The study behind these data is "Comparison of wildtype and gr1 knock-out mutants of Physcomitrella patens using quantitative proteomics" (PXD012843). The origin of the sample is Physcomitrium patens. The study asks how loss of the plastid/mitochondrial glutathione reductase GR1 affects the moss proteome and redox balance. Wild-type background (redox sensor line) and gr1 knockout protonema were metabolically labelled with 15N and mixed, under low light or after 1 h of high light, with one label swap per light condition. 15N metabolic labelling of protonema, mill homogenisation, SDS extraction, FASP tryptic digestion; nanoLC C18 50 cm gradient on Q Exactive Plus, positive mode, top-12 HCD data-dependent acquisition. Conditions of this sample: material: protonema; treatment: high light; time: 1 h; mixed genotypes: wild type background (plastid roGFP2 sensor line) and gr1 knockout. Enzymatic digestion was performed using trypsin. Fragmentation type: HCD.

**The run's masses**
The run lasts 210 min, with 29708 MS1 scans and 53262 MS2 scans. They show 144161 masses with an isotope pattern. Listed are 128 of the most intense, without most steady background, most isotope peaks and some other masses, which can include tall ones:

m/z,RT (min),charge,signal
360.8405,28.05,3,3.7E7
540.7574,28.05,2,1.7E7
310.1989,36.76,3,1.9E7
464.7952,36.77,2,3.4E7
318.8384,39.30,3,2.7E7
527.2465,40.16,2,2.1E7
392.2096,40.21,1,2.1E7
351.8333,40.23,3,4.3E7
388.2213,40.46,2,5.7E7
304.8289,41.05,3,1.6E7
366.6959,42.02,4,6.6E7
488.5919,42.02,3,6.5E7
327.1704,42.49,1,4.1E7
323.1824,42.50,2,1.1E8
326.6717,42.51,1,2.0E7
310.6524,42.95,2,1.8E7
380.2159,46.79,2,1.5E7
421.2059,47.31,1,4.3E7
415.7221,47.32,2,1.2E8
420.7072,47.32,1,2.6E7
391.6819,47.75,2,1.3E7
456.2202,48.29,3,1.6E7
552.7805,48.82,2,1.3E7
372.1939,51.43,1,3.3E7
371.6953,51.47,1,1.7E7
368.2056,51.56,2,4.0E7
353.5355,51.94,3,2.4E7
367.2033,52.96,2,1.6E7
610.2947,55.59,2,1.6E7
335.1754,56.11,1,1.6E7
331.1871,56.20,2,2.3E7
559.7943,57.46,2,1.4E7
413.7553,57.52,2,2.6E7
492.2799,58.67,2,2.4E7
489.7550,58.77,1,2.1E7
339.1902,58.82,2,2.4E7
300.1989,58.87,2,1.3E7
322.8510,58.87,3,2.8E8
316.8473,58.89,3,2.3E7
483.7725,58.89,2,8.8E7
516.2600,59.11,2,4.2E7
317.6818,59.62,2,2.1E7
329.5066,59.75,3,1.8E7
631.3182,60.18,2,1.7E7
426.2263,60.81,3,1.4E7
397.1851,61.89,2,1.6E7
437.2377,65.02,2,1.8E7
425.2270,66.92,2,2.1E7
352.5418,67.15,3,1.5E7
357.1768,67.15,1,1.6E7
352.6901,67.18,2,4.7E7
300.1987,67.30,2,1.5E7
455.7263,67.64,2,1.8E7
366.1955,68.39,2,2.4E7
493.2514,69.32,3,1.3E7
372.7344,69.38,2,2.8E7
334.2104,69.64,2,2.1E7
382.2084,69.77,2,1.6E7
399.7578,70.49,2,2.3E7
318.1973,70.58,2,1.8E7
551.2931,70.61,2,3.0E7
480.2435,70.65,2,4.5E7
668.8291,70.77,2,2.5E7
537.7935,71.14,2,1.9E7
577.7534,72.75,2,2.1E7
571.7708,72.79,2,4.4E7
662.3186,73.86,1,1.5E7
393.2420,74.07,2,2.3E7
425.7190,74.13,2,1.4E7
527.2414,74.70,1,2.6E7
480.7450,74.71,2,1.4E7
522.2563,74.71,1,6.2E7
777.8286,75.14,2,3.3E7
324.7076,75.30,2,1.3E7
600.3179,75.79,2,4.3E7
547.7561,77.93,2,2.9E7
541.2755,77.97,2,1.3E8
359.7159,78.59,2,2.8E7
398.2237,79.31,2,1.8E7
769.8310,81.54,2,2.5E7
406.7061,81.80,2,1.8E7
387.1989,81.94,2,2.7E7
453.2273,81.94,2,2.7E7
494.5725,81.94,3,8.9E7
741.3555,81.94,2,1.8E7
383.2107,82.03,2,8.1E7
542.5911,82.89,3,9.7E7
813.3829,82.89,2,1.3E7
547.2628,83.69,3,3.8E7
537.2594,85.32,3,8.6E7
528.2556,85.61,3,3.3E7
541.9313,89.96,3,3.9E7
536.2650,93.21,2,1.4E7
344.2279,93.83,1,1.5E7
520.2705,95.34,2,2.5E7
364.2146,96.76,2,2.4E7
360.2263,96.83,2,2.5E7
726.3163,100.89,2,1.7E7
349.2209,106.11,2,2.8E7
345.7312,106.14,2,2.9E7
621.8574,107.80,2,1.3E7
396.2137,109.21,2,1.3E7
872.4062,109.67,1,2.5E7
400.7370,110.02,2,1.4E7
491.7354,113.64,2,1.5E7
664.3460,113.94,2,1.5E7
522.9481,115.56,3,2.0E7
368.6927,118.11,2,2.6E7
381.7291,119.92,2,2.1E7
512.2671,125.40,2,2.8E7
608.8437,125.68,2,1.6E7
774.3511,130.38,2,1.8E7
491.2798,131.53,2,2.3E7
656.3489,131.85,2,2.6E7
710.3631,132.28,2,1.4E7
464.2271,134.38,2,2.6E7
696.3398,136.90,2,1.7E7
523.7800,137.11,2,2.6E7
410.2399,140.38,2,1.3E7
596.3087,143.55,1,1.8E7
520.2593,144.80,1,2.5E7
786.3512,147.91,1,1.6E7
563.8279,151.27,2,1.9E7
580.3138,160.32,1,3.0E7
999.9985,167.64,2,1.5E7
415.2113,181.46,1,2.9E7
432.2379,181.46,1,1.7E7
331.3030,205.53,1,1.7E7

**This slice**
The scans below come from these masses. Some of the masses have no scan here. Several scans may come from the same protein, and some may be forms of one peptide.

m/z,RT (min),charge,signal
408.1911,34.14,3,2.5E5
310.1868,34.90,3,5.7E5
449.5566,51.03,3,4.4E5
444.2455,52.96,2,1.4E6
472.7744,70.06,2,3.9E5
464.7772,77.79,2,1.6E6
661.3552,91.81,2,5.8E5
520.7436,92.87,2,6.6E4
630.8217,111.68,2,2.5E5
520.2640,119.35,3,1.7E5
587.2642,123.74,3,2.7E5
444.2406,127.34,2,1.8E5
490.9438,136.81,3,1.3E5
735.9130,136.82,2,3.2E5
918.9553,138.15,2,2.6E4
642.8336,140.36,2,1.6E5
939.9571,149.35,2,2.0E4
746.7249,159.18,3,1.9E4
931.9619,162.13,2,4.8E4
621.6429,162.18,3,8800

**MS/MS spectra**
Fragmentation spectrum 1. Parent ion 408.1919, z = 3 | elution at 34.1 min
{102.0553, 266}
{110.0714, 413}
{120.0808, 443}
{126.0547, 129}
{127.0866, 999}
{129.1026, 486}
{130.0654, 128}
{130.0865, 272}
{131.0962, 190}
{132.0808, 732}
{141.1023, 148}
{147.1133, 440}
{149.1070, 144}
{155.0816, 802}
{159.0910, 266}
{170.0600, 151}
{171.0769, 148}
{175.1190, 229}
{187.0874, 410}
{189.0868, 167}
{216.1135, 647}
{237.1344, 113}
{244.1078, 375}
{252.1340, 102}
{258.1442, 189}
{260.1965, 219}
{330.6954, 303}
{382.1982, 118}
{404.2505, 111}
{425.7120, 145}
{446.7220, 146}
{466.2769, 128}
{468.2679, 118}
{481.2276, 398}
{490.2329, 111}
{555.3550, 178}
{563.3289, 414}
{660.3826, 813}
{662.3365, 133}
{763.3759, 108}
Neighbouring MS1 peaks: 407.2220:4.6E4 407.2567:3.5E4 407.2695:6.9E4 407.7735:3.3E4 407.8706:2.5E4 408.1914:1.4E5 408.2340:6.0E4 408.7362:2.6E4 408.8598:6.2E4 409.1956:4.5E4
Identified fragments: {"y1 +K": 147.1133, "y3 +KE": 404.2505, "y5 +EE": 662.3365, "y6^2 +T": 382.1982, "y7^2 +S": 425.7120, "y8^2 +E": 490.2329, "b2 +GW": 244.1078, "y1-H2O": 129.1026, "y1-NH3": 130.0865, "y2-H2O": 258.1442, "y8-H2O^2": 481.2276, "a2": 216.1135, "E immonium": 102.0553, "W immonium": 159.0910}
Potential peptides: {"GWESTEEKEK": "99%"}
Protein: Methyltransferase (LOC112280962, A9S2J8)

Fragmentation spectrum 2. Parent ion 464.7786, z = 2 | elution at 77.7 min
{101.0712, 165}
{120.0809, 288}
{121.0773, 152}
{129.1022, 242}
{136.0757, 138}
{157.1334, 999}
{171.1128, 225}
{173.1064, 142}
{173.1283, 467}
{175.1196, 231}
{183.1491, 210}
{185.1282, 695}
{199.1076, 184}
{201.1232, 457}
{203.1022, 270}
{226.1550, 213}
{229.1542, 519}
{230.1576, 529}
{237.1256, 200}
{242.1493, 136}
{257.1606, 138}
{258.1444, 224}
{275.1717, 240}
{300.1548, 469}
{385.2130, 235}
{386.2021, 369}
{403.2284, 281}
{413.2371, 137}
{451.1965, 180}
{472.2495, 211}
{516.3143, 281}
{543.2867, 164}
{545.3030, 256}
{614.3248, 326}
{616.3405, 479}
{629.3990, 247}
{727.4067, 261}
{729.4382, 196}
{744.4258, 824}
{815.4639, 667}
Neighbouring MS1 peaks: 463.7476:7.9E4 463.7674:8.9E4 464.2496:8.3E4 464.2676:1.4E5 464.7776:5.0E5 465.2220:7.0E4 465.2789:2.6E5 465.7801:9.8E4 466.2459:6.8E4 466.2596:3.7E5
Identified fragments: {"y2 +QK": 275.1717, "y3 +Q": 403.2284, "y4 +I": 516.3143, "y5 +L": 629.3990, "y6 +D": 744.4258, "y7 +A": 815.4639, "b2 +IA": 185.1282, "b3 +D": 300.1548, "b4 +L": 413.2371, "y1-H2O": 129.1022, "y2-H2O": 257.1606, "y2-NH3": 258.1444, "y3-NH3": 386.2021, "y6-NH3": 727.4067, "a2": 157.1334, "internal-IQ": 242.1493, "Q immonium": 101.0712}
Potential peptides: {"IADLIQQK": "99%"}
Protein: Aspartate aminotransferase (LOC112289009, A0A2K1L8V8)

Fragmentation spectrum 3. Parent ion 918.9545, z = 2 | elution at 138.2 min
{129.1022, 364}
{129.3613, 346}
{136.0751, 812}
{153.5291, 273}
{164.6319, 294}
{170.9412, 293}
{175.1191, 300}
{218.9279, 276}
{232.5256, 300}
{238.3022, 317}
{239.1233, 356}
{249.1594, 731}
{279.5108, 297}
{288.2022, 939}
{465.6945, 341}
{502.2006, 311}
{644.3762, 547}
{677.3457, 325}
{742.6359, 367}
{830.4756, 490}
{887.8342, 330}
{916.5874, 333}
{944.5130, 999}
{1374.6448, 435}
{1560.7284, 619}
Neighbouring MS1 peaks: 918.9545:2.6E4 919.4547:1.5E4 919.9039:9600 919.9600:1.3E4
Identified fragments: {"y1 +R": 175.1191, "y2 +I": 288.2022, "y5 +QLD": 644.3762, "y7 +SV": 830.4756, "y8 +N": 944.5130, "y14": 1560.7284, "a2": 249.1594, "Y immonium": 136.0751}
Potential peptides: {"IYGETDDVNSVQLDIR": "90%"}
Protein: Magnesium-protoporphyrin IX methyltransferase C-terminal domain-containing protein (LOC112289849, A0A2K1JS35)

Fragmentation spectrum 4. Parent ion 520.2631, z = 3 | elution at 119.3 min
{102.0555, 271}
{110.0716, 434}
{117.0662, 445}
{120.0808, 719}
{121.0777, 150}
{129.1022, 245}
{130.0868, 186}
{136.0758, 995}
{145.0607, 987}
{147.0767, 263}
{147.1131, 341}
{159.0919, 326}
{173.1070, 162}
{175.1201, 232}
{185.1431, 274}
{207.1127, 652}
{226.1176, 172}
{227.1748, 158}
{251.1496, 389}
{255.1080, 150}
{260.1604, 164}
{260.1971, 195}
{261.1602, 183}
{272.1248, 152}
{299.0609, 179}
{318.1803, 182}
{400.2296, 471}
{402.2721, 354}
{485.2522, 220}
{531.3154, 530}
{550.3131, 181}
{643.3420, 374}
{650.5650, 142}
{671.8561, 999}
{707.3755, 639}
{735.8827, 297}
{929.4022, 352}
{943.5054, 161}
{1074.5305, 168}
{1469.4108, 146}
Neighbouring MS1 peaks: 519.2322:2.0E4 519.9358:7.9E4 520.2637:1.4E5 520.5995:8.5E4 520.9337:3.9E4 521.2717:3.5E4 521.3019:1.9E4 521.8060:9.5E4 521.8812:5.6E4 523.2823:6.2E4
Identified fragments: {"y1 +K": 147.1131, "y2 +L": 260.1971, "y4 +AA": 402.2721, "y5 +E": 531.3154, "y10": 1074.5305, "b4": 485.2522, "b8": 929.4022, "y1-H2O": 129.1022, "y1-NH3": 130.0868, "a2": 207.1127, "internal-EAA": 272.1248, "E immonium": 102.0555, "H immonium": 110.0716, "Y immonium": 136.0758}
Potential peptides: {"AYLHAEEDVEAALK": "90%"}
Protein: Magnesium-protoporphyrin IX methyltransferase C-terminal domain-containing protein (LOC112289849, A0A2K1JS35)

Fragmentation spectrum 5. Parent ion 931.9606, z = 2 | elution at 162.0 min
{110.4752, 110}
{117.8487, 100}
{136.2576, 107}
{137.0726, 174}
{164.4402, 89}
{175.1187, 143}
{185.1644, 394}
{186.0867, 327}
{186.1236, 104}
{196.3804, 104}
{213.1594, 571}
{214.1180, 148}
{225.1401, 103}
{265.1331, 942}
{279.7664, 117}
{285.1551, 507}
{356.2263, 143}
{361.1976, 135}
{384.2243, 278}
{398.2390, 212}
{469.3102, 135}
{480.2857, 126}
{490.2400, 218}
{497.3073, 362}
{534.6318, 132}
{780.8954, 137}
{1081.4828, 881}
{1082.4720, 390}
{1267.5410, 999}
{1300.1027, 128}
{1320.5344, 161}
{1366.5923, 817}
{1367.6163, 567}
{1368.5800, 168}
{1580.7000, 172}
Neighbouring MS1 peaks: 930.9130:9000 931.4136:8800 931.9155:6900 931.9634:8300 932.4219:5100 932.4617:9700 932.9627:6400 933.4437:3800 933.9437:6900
Identified fragments: {"y1 +R": 175.1187, "y2 +W": 361.1976, "y3 +E": 490.2400, "y8": 1081.4828, "y10 +GE": 1267.5410, "b2 +IV": 213.1594, "b4 +AN": 398.2390, "b5 +V": 497.3073, "b5-NH3": 480.2857, "a2": 185.1644, "a5": 469.3102, "internal-AN": 186.0867, "internal-NV-CO": 186.1236, "internal-NV": 214.1180, "internal-VAN": 285.1551, "internal-VANV": 384.2243}
Potential peptides: {"IVANVVGEPTMFDEWR": "99%"}
Protein: Aspartate aminotransferase (LOC112289009, A0A2K1L8V8)

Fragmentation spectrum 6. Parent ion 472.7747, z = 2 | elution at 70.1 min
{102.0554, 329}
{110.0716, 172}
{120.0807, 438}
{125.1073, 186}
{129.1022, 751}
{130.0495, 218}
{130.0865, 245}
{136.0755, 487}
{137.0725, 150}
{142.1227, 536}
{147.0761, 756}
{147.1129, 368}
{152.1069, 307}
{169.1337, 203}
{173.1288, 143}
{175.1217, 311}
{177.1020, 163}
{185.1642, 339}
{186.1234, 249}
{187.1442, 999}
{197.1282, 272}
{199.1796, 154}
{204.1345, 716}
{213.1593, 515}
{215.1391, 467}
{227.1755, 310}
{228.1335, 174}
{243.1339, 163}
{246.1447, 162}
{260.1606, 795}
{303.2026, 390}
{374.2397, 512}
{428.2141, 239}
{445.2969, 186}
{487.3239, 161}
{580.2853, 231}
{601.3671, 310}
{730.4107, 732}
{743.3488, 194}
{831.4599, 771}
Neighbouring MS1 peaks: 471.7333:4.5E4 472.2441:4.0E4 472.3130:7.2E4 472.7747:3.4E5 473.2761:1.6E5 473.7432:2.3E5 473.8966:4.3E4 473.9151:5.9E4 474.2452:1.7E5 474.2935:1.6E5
Identified fragments: {"y1 +K": 147.1129, "y2 +G": 204.1345, "y3 +V": 303.2026, "y4 +A": 374.2397, "y5 +I": 487.3239, "y6 +N": 601.3671, "y7 +E": 730.4107, "y8 +T": 831.4599, "b2 +LT": 215.1391, "y1-H2O": 129.1022, "y1-NH3": 130.0865, "y2-H2O": 186.1234, "b2-H2O": 197.1282, "a2": 187.1442, "internal-NI": 228.1335, "internal-ENIA": 428.2141, "E immonium": 102.0554}
Potential peptides: {"LTENIAVGK": "99%"}
Protein: Methyltransferase (LOC112280962, A9S2J8)

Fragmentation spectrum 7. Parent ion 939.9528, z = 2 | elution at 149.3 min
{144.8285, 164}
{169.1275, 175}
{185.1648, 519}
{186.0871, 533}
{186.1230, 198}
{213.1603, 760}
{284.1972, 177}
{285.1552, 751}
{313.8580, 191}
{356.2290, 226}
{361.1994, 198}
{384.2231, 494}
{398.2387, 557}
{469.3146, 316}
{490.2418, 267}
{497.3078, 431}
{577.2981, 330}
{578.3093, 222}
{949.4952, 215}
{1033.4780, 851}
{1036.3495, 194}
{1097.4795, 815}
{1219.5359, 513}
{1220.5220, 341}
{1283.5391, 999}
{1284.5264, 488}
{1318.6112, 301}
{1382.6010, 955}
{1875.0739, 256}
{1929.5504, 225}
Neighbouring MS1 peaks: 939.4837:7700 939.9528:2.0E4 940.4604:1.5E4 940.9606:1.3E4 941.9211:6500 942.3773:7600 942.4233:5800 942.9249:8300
Relative to scan 5, the neutral mass is about 15.98 Da heavier. Shared peaks include scan 5's b2, b4, b5, y2 and y3. Shifted by that mass: scan 5's y8 to 1097.4795, y10 to 1283.5391.
Identified fragments: {"y2 +WR": 361.1994, "y3 +E": 490.2418, "y8": 1097.4795, "y10 +GE": 1283.5391, "y11 +V": 1382.6010, "b2 +IV": 213.1603, "b3 +A": 284.1972, "b4 +N": 398.2387, "b5 +V": 497.3078, "y8-CH4SO": 1033.4780, "y10-CH4SO": 1219.5359, "y11-CH4SO": 1318.6112, "a2": 185.1648, "a5": 469.3146, "internal-AN": 186.0871, "internal-VAN": 285.1552, "internal-VANV": 384.2231}
Potential peptides: {"IVANVVGEPTM(+15.99)FDEWR": "99%"}
Protein: Aspartate aminotransferase (LOC112289009, A0A2K1L8V8)

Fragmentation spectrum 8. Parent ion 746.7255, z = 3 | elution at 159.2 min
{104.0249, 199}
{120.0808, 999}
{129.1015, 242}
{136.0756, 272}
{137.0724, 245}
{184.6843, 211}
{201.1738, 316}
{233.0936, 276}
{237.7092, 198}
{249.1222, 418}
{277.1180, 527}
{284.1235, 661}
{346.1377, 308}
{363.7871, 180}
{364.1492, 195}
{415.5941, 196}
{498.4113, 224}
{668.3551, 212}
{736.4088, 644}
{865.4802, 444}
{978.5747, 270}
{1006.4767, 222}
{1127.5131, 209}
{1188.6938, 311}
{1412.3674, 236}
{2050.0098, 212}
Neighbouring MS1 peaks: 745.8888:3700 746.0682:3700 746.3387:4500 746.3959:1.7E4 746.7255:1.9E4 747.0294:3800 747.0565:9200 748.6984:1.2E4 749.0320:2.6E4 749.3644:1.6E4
Identified fragments: {"y8": 865.4802, "y11 +PIL": 1188.6938, "y14^2 +PAD": 736.4088, "b2 +FE": 277.1180, "b3 +S": 364.1492, "y1-H2O": 129.1015, "b3-H2O": 346.1377, "a2": 249.1222, "internal-TM": 233.0936, "internal-PAD": 284.1235, "F immonium": 120.0808}
Potential peptides: {"FESVTMAPADPILGVSEAFKK as its M+1 isotope": "90%"}
Protein: Aspartate aminotransferase (LOC112289009, A0A2K1L8V8)

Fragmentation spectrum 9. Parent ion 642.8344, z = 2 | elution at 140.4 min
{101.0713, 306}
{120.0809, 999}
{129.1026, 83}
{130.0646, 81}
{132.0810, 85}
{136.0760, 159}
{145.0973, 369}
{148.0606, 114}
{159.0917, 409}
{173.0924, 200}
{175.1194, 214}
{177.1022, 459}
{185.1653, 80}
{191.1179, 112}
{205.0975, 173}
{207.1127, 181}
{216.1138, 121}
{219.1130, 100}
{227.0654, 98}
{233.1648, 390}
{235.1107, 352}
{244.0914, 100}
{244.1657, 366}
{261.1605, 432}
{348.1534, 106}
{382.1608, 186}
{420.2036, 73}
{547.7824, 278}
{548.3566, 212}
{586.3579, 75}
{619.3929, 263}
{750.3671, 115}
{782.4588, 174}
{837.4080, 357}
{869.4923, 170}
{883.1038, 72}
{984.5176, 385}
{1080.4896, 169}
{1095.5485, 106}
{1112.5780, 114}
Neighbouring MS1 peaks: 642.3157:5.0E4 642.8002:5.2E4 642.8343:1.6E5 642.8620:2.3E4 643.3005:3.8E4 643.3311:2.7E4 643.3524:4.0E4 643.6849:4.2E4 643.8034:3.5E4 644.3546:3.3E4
Identified fragments: {"y1 +R": 175.1194, "y4 +FLL": 548.3566, "y5 +A": 619.3929, "y6 +Y": 782.4588, "y7 +S": 869.4923, "y8 +D": 984.5176, "y9 +Q": 1112.5780, "b2 +TA": 173.0924, "y9-NH3": 1095.5485, "y9-H2O^2": 547.7824, "a2": 145.0973, "internal-AF-CO": 191.1179, "internal-YA-CO": 207.1127, "internal-AF": 219.1130, "internal-FL-CO": 233.1648, "internal-YA": 235.1107, "internal-QD": 244.0914, "internal-FL": 261.1605, "Q immonium": 101.0713, "F immonium": 120.0809, "Y immonium": 136.0760}
Potential peptides: {"TAQDSYAFLLR": "99%"}
Protein: Carboxypeptidase (LOC112282704, A0A2K1L6H2)

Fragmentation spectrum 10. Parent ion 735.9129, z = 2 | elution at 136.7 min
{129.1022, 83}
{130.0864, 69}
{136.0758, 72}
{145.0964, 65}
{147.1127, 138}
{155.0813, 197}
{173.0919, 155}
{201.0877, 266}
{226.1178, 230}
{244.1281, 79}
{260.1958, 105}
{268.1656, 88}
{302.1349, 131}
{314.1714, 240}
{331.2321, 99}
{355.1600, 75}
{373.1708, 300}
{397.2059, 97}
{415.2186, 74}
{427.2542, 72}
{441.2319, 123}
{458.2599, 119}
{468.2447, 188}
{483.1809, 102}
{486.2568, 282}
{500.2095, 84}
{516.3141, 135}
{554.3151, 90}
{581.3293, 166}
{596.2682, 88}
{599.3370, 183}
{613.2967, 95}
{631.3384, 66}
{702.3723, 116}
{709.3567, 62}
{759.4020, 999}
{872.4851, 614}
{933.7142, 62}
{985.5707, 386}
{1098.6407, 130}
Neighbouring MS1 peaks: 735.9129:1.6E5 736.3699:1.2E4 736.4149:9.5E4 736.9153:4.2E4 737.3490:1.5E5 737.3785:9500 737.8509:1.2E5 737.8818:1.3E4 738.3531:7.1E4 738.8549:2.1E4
Identified fragments: {"y1 +K": 147.1127, "y2 +I": 260.1958, "y3 +A": 331.2321, "y5 +NA": 516.3141, "y6 +D": 631.3384, "y7 +A": 702.3723, "y8 +G": 759.4020, "y9 +L": 872.4851, "y10 +L": 985.5707, "y11 +L": 1098.6407, "b2 +AT": 173.0919, "b3 +A": 244.1281, "b4 +E": 373.1708, "b5 +L": 486.2568, "b6 +L": 599.3370, "y1-H2O": 129.1022, "y1-NH3": 130.0864, "b2-H2O": 155.0813, "b3-H2O": 226.1178, "b4-H2O": 355.1600, "b5-H2O": 468.2447, "b6-H2O": 581.3293, "a2": 145.0964, "a5": 458.2599, "internal-AE": 201.0877, "internal-TAE": 302.1349, "internal-AEL": 314.1714, "internal-TAEL": 415.2186, "internal-AELL": 427.2542}
Potential peptides: {"ATAELLLGADNAAIK": "99%"}
Protein: Aspartate aminotransferase (LOC112289009, A0A2K1L8V8)

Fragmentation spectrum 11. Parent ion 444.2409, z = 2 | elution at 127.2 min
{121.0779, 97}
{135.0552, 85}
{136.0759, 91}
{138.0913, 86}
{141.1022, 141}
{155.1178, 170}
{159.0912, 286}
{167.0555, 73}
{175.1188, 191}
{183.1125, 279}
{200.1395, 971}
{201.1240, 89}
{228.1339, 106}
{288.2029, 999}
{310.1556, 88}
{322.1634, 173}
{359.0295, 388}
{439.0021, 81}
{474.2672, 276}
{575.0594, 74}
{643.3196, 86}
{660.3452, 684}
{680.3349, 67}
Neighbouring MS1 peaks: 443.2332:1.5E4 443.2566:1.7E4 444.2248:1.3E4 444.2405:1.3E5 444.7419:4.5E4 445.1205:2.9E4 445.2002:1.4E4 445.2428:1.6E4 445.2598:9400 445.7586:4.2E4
Identified fragments: {"y1 +R": 175.1188, "y2 +L": 288.2029, "y4 +AD": 474.2672, "y5 +W": 660.3452, "b2 +NL": 228.1339, "y5-NH3": 643.3196, "y5-NH3^2": 322.1634, "a2": 200.1395, "W immonium": 159.0912}
Potential peptides: {"NLWADLR": "98%"}
Protein: Methyltransferase (LOC112280962, A9S2J8)

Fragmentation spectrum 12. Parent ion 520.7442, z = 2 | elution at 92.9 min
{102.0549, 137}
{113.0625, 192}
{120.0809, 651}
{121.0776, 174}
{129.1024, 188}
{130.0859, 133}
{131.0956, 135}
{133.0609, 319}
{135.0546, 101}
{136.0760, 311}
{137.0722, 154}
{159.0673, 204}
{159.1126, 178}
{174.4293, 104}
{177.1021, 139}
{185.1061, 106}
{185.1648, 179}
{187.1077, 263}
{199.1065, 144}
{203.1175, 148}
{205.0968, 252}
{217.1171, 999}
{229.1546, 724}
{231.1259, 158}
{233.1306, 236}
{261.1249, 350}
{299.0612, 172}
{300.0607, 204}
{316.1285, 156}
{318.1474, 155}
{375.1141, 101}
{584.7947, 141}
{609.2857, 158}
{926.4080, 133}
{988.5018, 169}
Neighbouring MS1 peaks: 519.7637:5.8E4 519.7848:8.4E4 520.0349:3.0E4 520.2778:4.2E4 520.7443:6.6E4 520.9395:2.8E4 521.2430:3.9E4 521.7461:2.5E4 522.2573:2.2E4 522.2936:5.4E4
Identified fragments: no ion series assigned
Potential peptides: no peptide assigned

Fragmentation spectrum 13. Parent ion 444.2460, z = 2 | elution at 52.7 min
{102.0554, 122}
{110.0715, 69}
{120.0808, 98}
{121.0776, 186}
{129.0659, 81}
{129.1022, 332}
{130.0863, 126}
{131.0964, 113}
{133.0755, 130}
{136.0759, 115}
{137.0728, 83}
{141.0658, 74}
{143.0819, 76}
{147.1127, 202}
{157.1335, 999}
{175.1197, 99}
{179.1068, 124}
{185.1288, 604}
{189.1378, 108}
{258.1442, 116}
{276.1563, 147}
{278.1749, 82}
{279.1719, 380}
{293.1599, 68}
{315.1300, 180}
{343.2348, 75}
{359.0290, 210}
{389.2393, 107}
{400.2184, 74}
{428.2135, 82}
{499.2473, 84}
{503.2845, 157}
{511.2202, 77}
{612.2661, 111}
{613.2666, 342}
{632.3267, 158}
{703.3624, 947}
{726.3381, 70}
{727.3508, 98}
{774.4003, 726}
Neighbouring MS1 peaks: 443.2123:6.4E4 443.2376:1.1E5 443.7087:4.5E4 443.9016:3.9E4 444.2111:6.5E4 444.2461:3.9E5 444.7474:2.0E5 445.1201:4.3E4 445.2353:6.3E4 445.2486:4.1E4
Identified fragments: {"y1 +K": 147.1127, "y2 +E": 276.1563, "y3 +L": 389.2393, "y4 +N": 503.2845, "y5 +E": 632.3267, "y6 +A": 703.3624, "y7 +A": 774.4003, "b2 +LA": 185.1288, "b5 +AEN": 499.2473, "y1-H2O": 129.1022, "y1-NH3": 130.0863, "y2-H2O": 258.1442, "a2": 157.1335, "internal-AA": 143.0819, "internal-AEN": 315.1300, "internal-AENL": 428.2135, "E immonium": 102.0554}
Potential peptides: {"LAAENLEK": "99%"}
Protein: Uncharacterized protein (PHYPA_022613, A0A2K1IZL5)

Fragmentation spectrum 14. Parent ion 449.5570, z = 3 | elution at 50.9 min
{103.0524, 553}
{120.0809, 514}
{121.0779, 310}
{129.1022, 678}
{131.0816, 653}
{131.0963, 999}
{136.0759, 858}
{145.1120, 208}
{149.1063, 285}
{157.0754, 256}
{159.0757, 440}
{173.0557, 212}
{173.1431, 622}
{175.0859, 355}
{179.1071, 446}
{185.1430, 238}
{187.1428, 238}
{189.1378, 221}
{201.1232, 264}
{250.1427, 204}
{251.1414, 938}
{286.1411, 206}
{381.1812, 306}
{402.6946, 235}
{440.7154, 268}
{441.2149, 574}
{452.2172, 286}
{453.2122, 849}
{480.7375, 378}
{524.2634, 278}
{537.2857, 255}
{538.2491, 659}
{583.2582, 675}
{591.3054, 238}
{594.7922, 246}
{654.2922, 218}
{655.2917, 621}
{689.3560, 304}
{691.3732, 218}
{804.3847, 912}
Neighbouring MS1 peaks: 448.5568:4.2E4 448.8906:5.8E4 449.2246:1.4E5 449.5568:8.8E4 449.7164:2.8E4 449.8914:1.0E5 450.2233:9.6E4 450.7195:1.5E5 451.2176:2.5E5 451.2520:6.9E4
Identified fragments: {"y6": 689.3560, "y7 +D": 804.3847, "y7^2": 402.6946, "y9^2 +GV": 480.7375, "y10^2 +D": 538.2491, "y11^2 +L": 594.7922, "b2 +GT": 159.0757, "y1-H2O": 129.1022, "a2": 131.0816, "internal-LDG": 286.1411}
Potential peptides: {"GTLDGVDDSSRPK": "90%"}
Protein: Uncharacterized protein (LOC112288164, A0A2K1JVX9)

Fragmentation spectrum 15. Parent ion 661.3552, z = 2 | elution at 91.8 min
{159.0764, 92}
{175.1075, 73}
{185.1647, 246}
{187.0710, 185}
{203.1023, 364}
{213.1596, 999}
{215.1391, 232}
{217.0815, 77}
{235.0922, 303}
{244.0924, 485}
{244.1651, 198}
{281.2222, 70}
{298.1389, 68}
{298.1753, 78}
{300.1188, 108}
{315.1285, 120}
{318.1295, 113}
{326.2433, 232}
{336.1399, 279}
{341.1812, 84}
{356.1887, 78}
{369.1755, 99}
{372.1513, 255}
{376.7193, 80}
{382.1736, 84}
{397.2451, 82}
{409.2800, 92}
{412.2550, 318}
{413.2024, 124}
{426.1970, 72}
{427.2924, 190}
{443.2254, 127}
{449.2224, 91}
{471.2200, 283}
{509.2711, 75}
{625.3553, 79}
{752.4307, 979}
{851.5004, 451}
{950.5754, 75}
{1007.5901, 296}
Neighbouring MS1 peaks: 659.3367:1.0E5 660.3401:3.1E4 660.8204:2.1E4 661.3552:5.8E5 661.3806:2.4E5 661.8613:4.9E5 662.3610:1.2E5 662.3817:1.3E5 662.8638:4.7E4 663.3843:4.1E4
Identified fragments: {"y2 +PK": 244.1651, "y4 +PA": 412.2550, "y8": 752.4307, "y8^2": 376.7193, "y9 +V": 851.5004, "y10 +V": 950.5754, "y11 +G": 1007.5901, "b2 +DA": 187.0710, "b3 +G": 244.0924, "b4 +A": 315.1285, "b5 +G": 372.1513, "b6 +V": 471.2200, "y3-NH3": 298.1753, "a2": 159.0764, "a6": 443.2254, "internal-PAAT": 341.1812, "internal-PAATPA": 509.2711}
Potential peptides: {"DAGAGVVPAATPAPK": "90%"}
Protein: Uncharacterized protein (PHYPA_022613, A0A2K1IZL5)

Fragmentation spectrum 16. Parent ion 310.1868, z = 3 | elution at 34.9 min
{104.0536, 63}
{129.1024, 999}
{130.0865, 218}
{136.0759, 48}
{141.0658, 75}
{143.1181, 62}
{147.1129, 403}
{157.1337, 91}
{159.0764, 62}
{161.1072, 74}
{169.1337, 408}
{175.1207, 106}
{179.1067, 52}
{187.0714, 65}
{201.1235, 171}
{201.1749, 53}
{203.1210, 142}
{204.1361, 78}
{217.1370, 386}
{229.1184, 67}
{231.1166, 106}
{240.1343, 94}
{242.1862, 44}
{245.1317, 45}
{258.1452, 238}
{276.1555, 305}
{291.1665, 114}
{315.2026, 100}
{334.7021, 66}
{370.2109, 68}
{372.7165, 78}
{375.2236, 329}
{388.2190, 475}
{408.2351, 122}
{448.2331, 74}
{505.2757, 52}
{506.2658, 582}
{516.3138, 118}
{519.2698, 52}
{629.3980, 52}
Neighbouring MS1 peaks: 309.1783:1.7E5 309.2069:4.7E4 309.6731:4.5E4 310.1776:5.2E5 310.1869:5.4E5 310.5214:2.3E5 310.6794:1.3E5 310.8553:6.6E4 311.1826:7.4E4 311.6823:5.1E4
Identified fragments: {"y1 +K": 147.1129, "y4 +IQQ": 516.3138, "y5 +L": 629.3980, "y5^2": 315.2026, "y6^2 +D": 372.7165, "y7^2 +A": 408.2351, "y1-H2O": 129.1024, "y1-NH3": 130.0865, "y2-NH3": 258.1452, "a2": 157.1337, "internal-IQQ": 370.2109}
Potential peptides: {"IADLIQQK": "99%"}
Protein: Aspartate aminotransferase (LOC112289009, A0A2K1L8V8)

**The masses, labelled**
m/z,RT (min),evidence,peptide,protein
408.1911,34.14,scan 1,GWESTEEKEK,Methyltransferase (A9S2J8)
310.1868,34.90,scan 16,IADLIQQK,Aspartate aminotransferase (A0A2K1L8V8)
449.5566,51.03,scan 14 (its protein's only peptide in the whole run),GTLDGVDDSSRPK,Uncharacterized protein (A0A2K1JVX9) (rests on one peptide)
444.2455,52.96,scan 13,LAAENLEK,Uncharacterized protein (A0A2K1IZL5)
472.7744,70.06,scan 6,LTENIAVGK,Methyltransferase (A9S2J8)
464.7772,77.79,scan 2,IADLIQQK,Aspartate aminotransferase (A0A2K1L8V8)
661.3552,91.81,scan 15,DAGAGVVPAATPAPK,Uncharacterized protein (A0A2K1IZL5)
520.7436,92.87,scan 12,not assigned,-
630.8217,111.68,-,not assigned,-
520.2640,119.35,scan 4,AYLHAEEDVEAALK,Magnesium-protoporphyrin IX methyltransferase C-terminal domain-containing protein (A0A2K1JS35)
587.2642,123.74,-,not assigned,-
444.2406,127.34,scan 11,NLWADLR,Methyltransferase (A9S2J8)
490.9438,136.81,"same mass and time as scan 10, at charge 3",ATAELLLGADNAAIK,Aspartate aminotransferase (A0A2K1L8V8)
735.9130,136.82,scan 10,ATAELLLGADNAAIK,Aspartate aminotransferase (A0A2K1L8V8)
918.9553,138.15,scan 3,IYGETDDVNSVQLDIR,Magnesium-protoporphyrin IX methyltransferase C-terminal domain-containing protein (A0A2K1JS35)
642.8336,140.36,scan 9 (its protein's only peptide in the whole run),TAQDSYAFLLR,Carboxypeptidase (A0A2K1L6H2) (rests on one peptide)
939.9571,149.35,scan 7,IVANVVGEPTM(+15.99)FDEWR,Aspartate aminotransferase (A0A2K1L8V8)
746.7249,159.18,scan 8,FESVTMAPADPILGVSEAFKK as its M+1 isotope,Aspartate aminotransferase (A0A2K1L8V8)
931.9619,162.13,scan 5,IVANVVGEPTMFDEWR,Aspartate aminotransferase (A0A2K1L8V8)
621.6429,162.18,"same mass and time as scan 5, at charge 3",IVANVVGEPTMFDEWR,Aspartate aminotransferase (A0A2K1L8V8)

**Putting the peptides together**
- Scans 1, 6 and 11: 3 peptides of Methyltransferase (LOC112280962, A9S2J8). These scans cover residues 309-318, 390-398 and 439-445 of its 600 residues.
- Scans 2, 5, 7, 8, 10 and 16: 4 peptides of Aspartate aminotransferase (LOC112289009, A0A2K1L8V8). These scans cover residues 65-85, 140-154, 260-267 and 357-372 of its 465 residues.
- Scans 3 and 4: 2 peptides of Magnesium-protoporphyrin IX methyltransferase C-terminal domain-containing protein (LOC112289849, A0A2K1JS35). These scans cover residues 146-161 and 315-328 of its 358 residues.
- Scans 13 and 15: 2 peptides of Uncharacterized protein (PHYPA_022613, A0A2K1IZL5). These scans cover residues 93-107 and 363-370 of its 508 residues.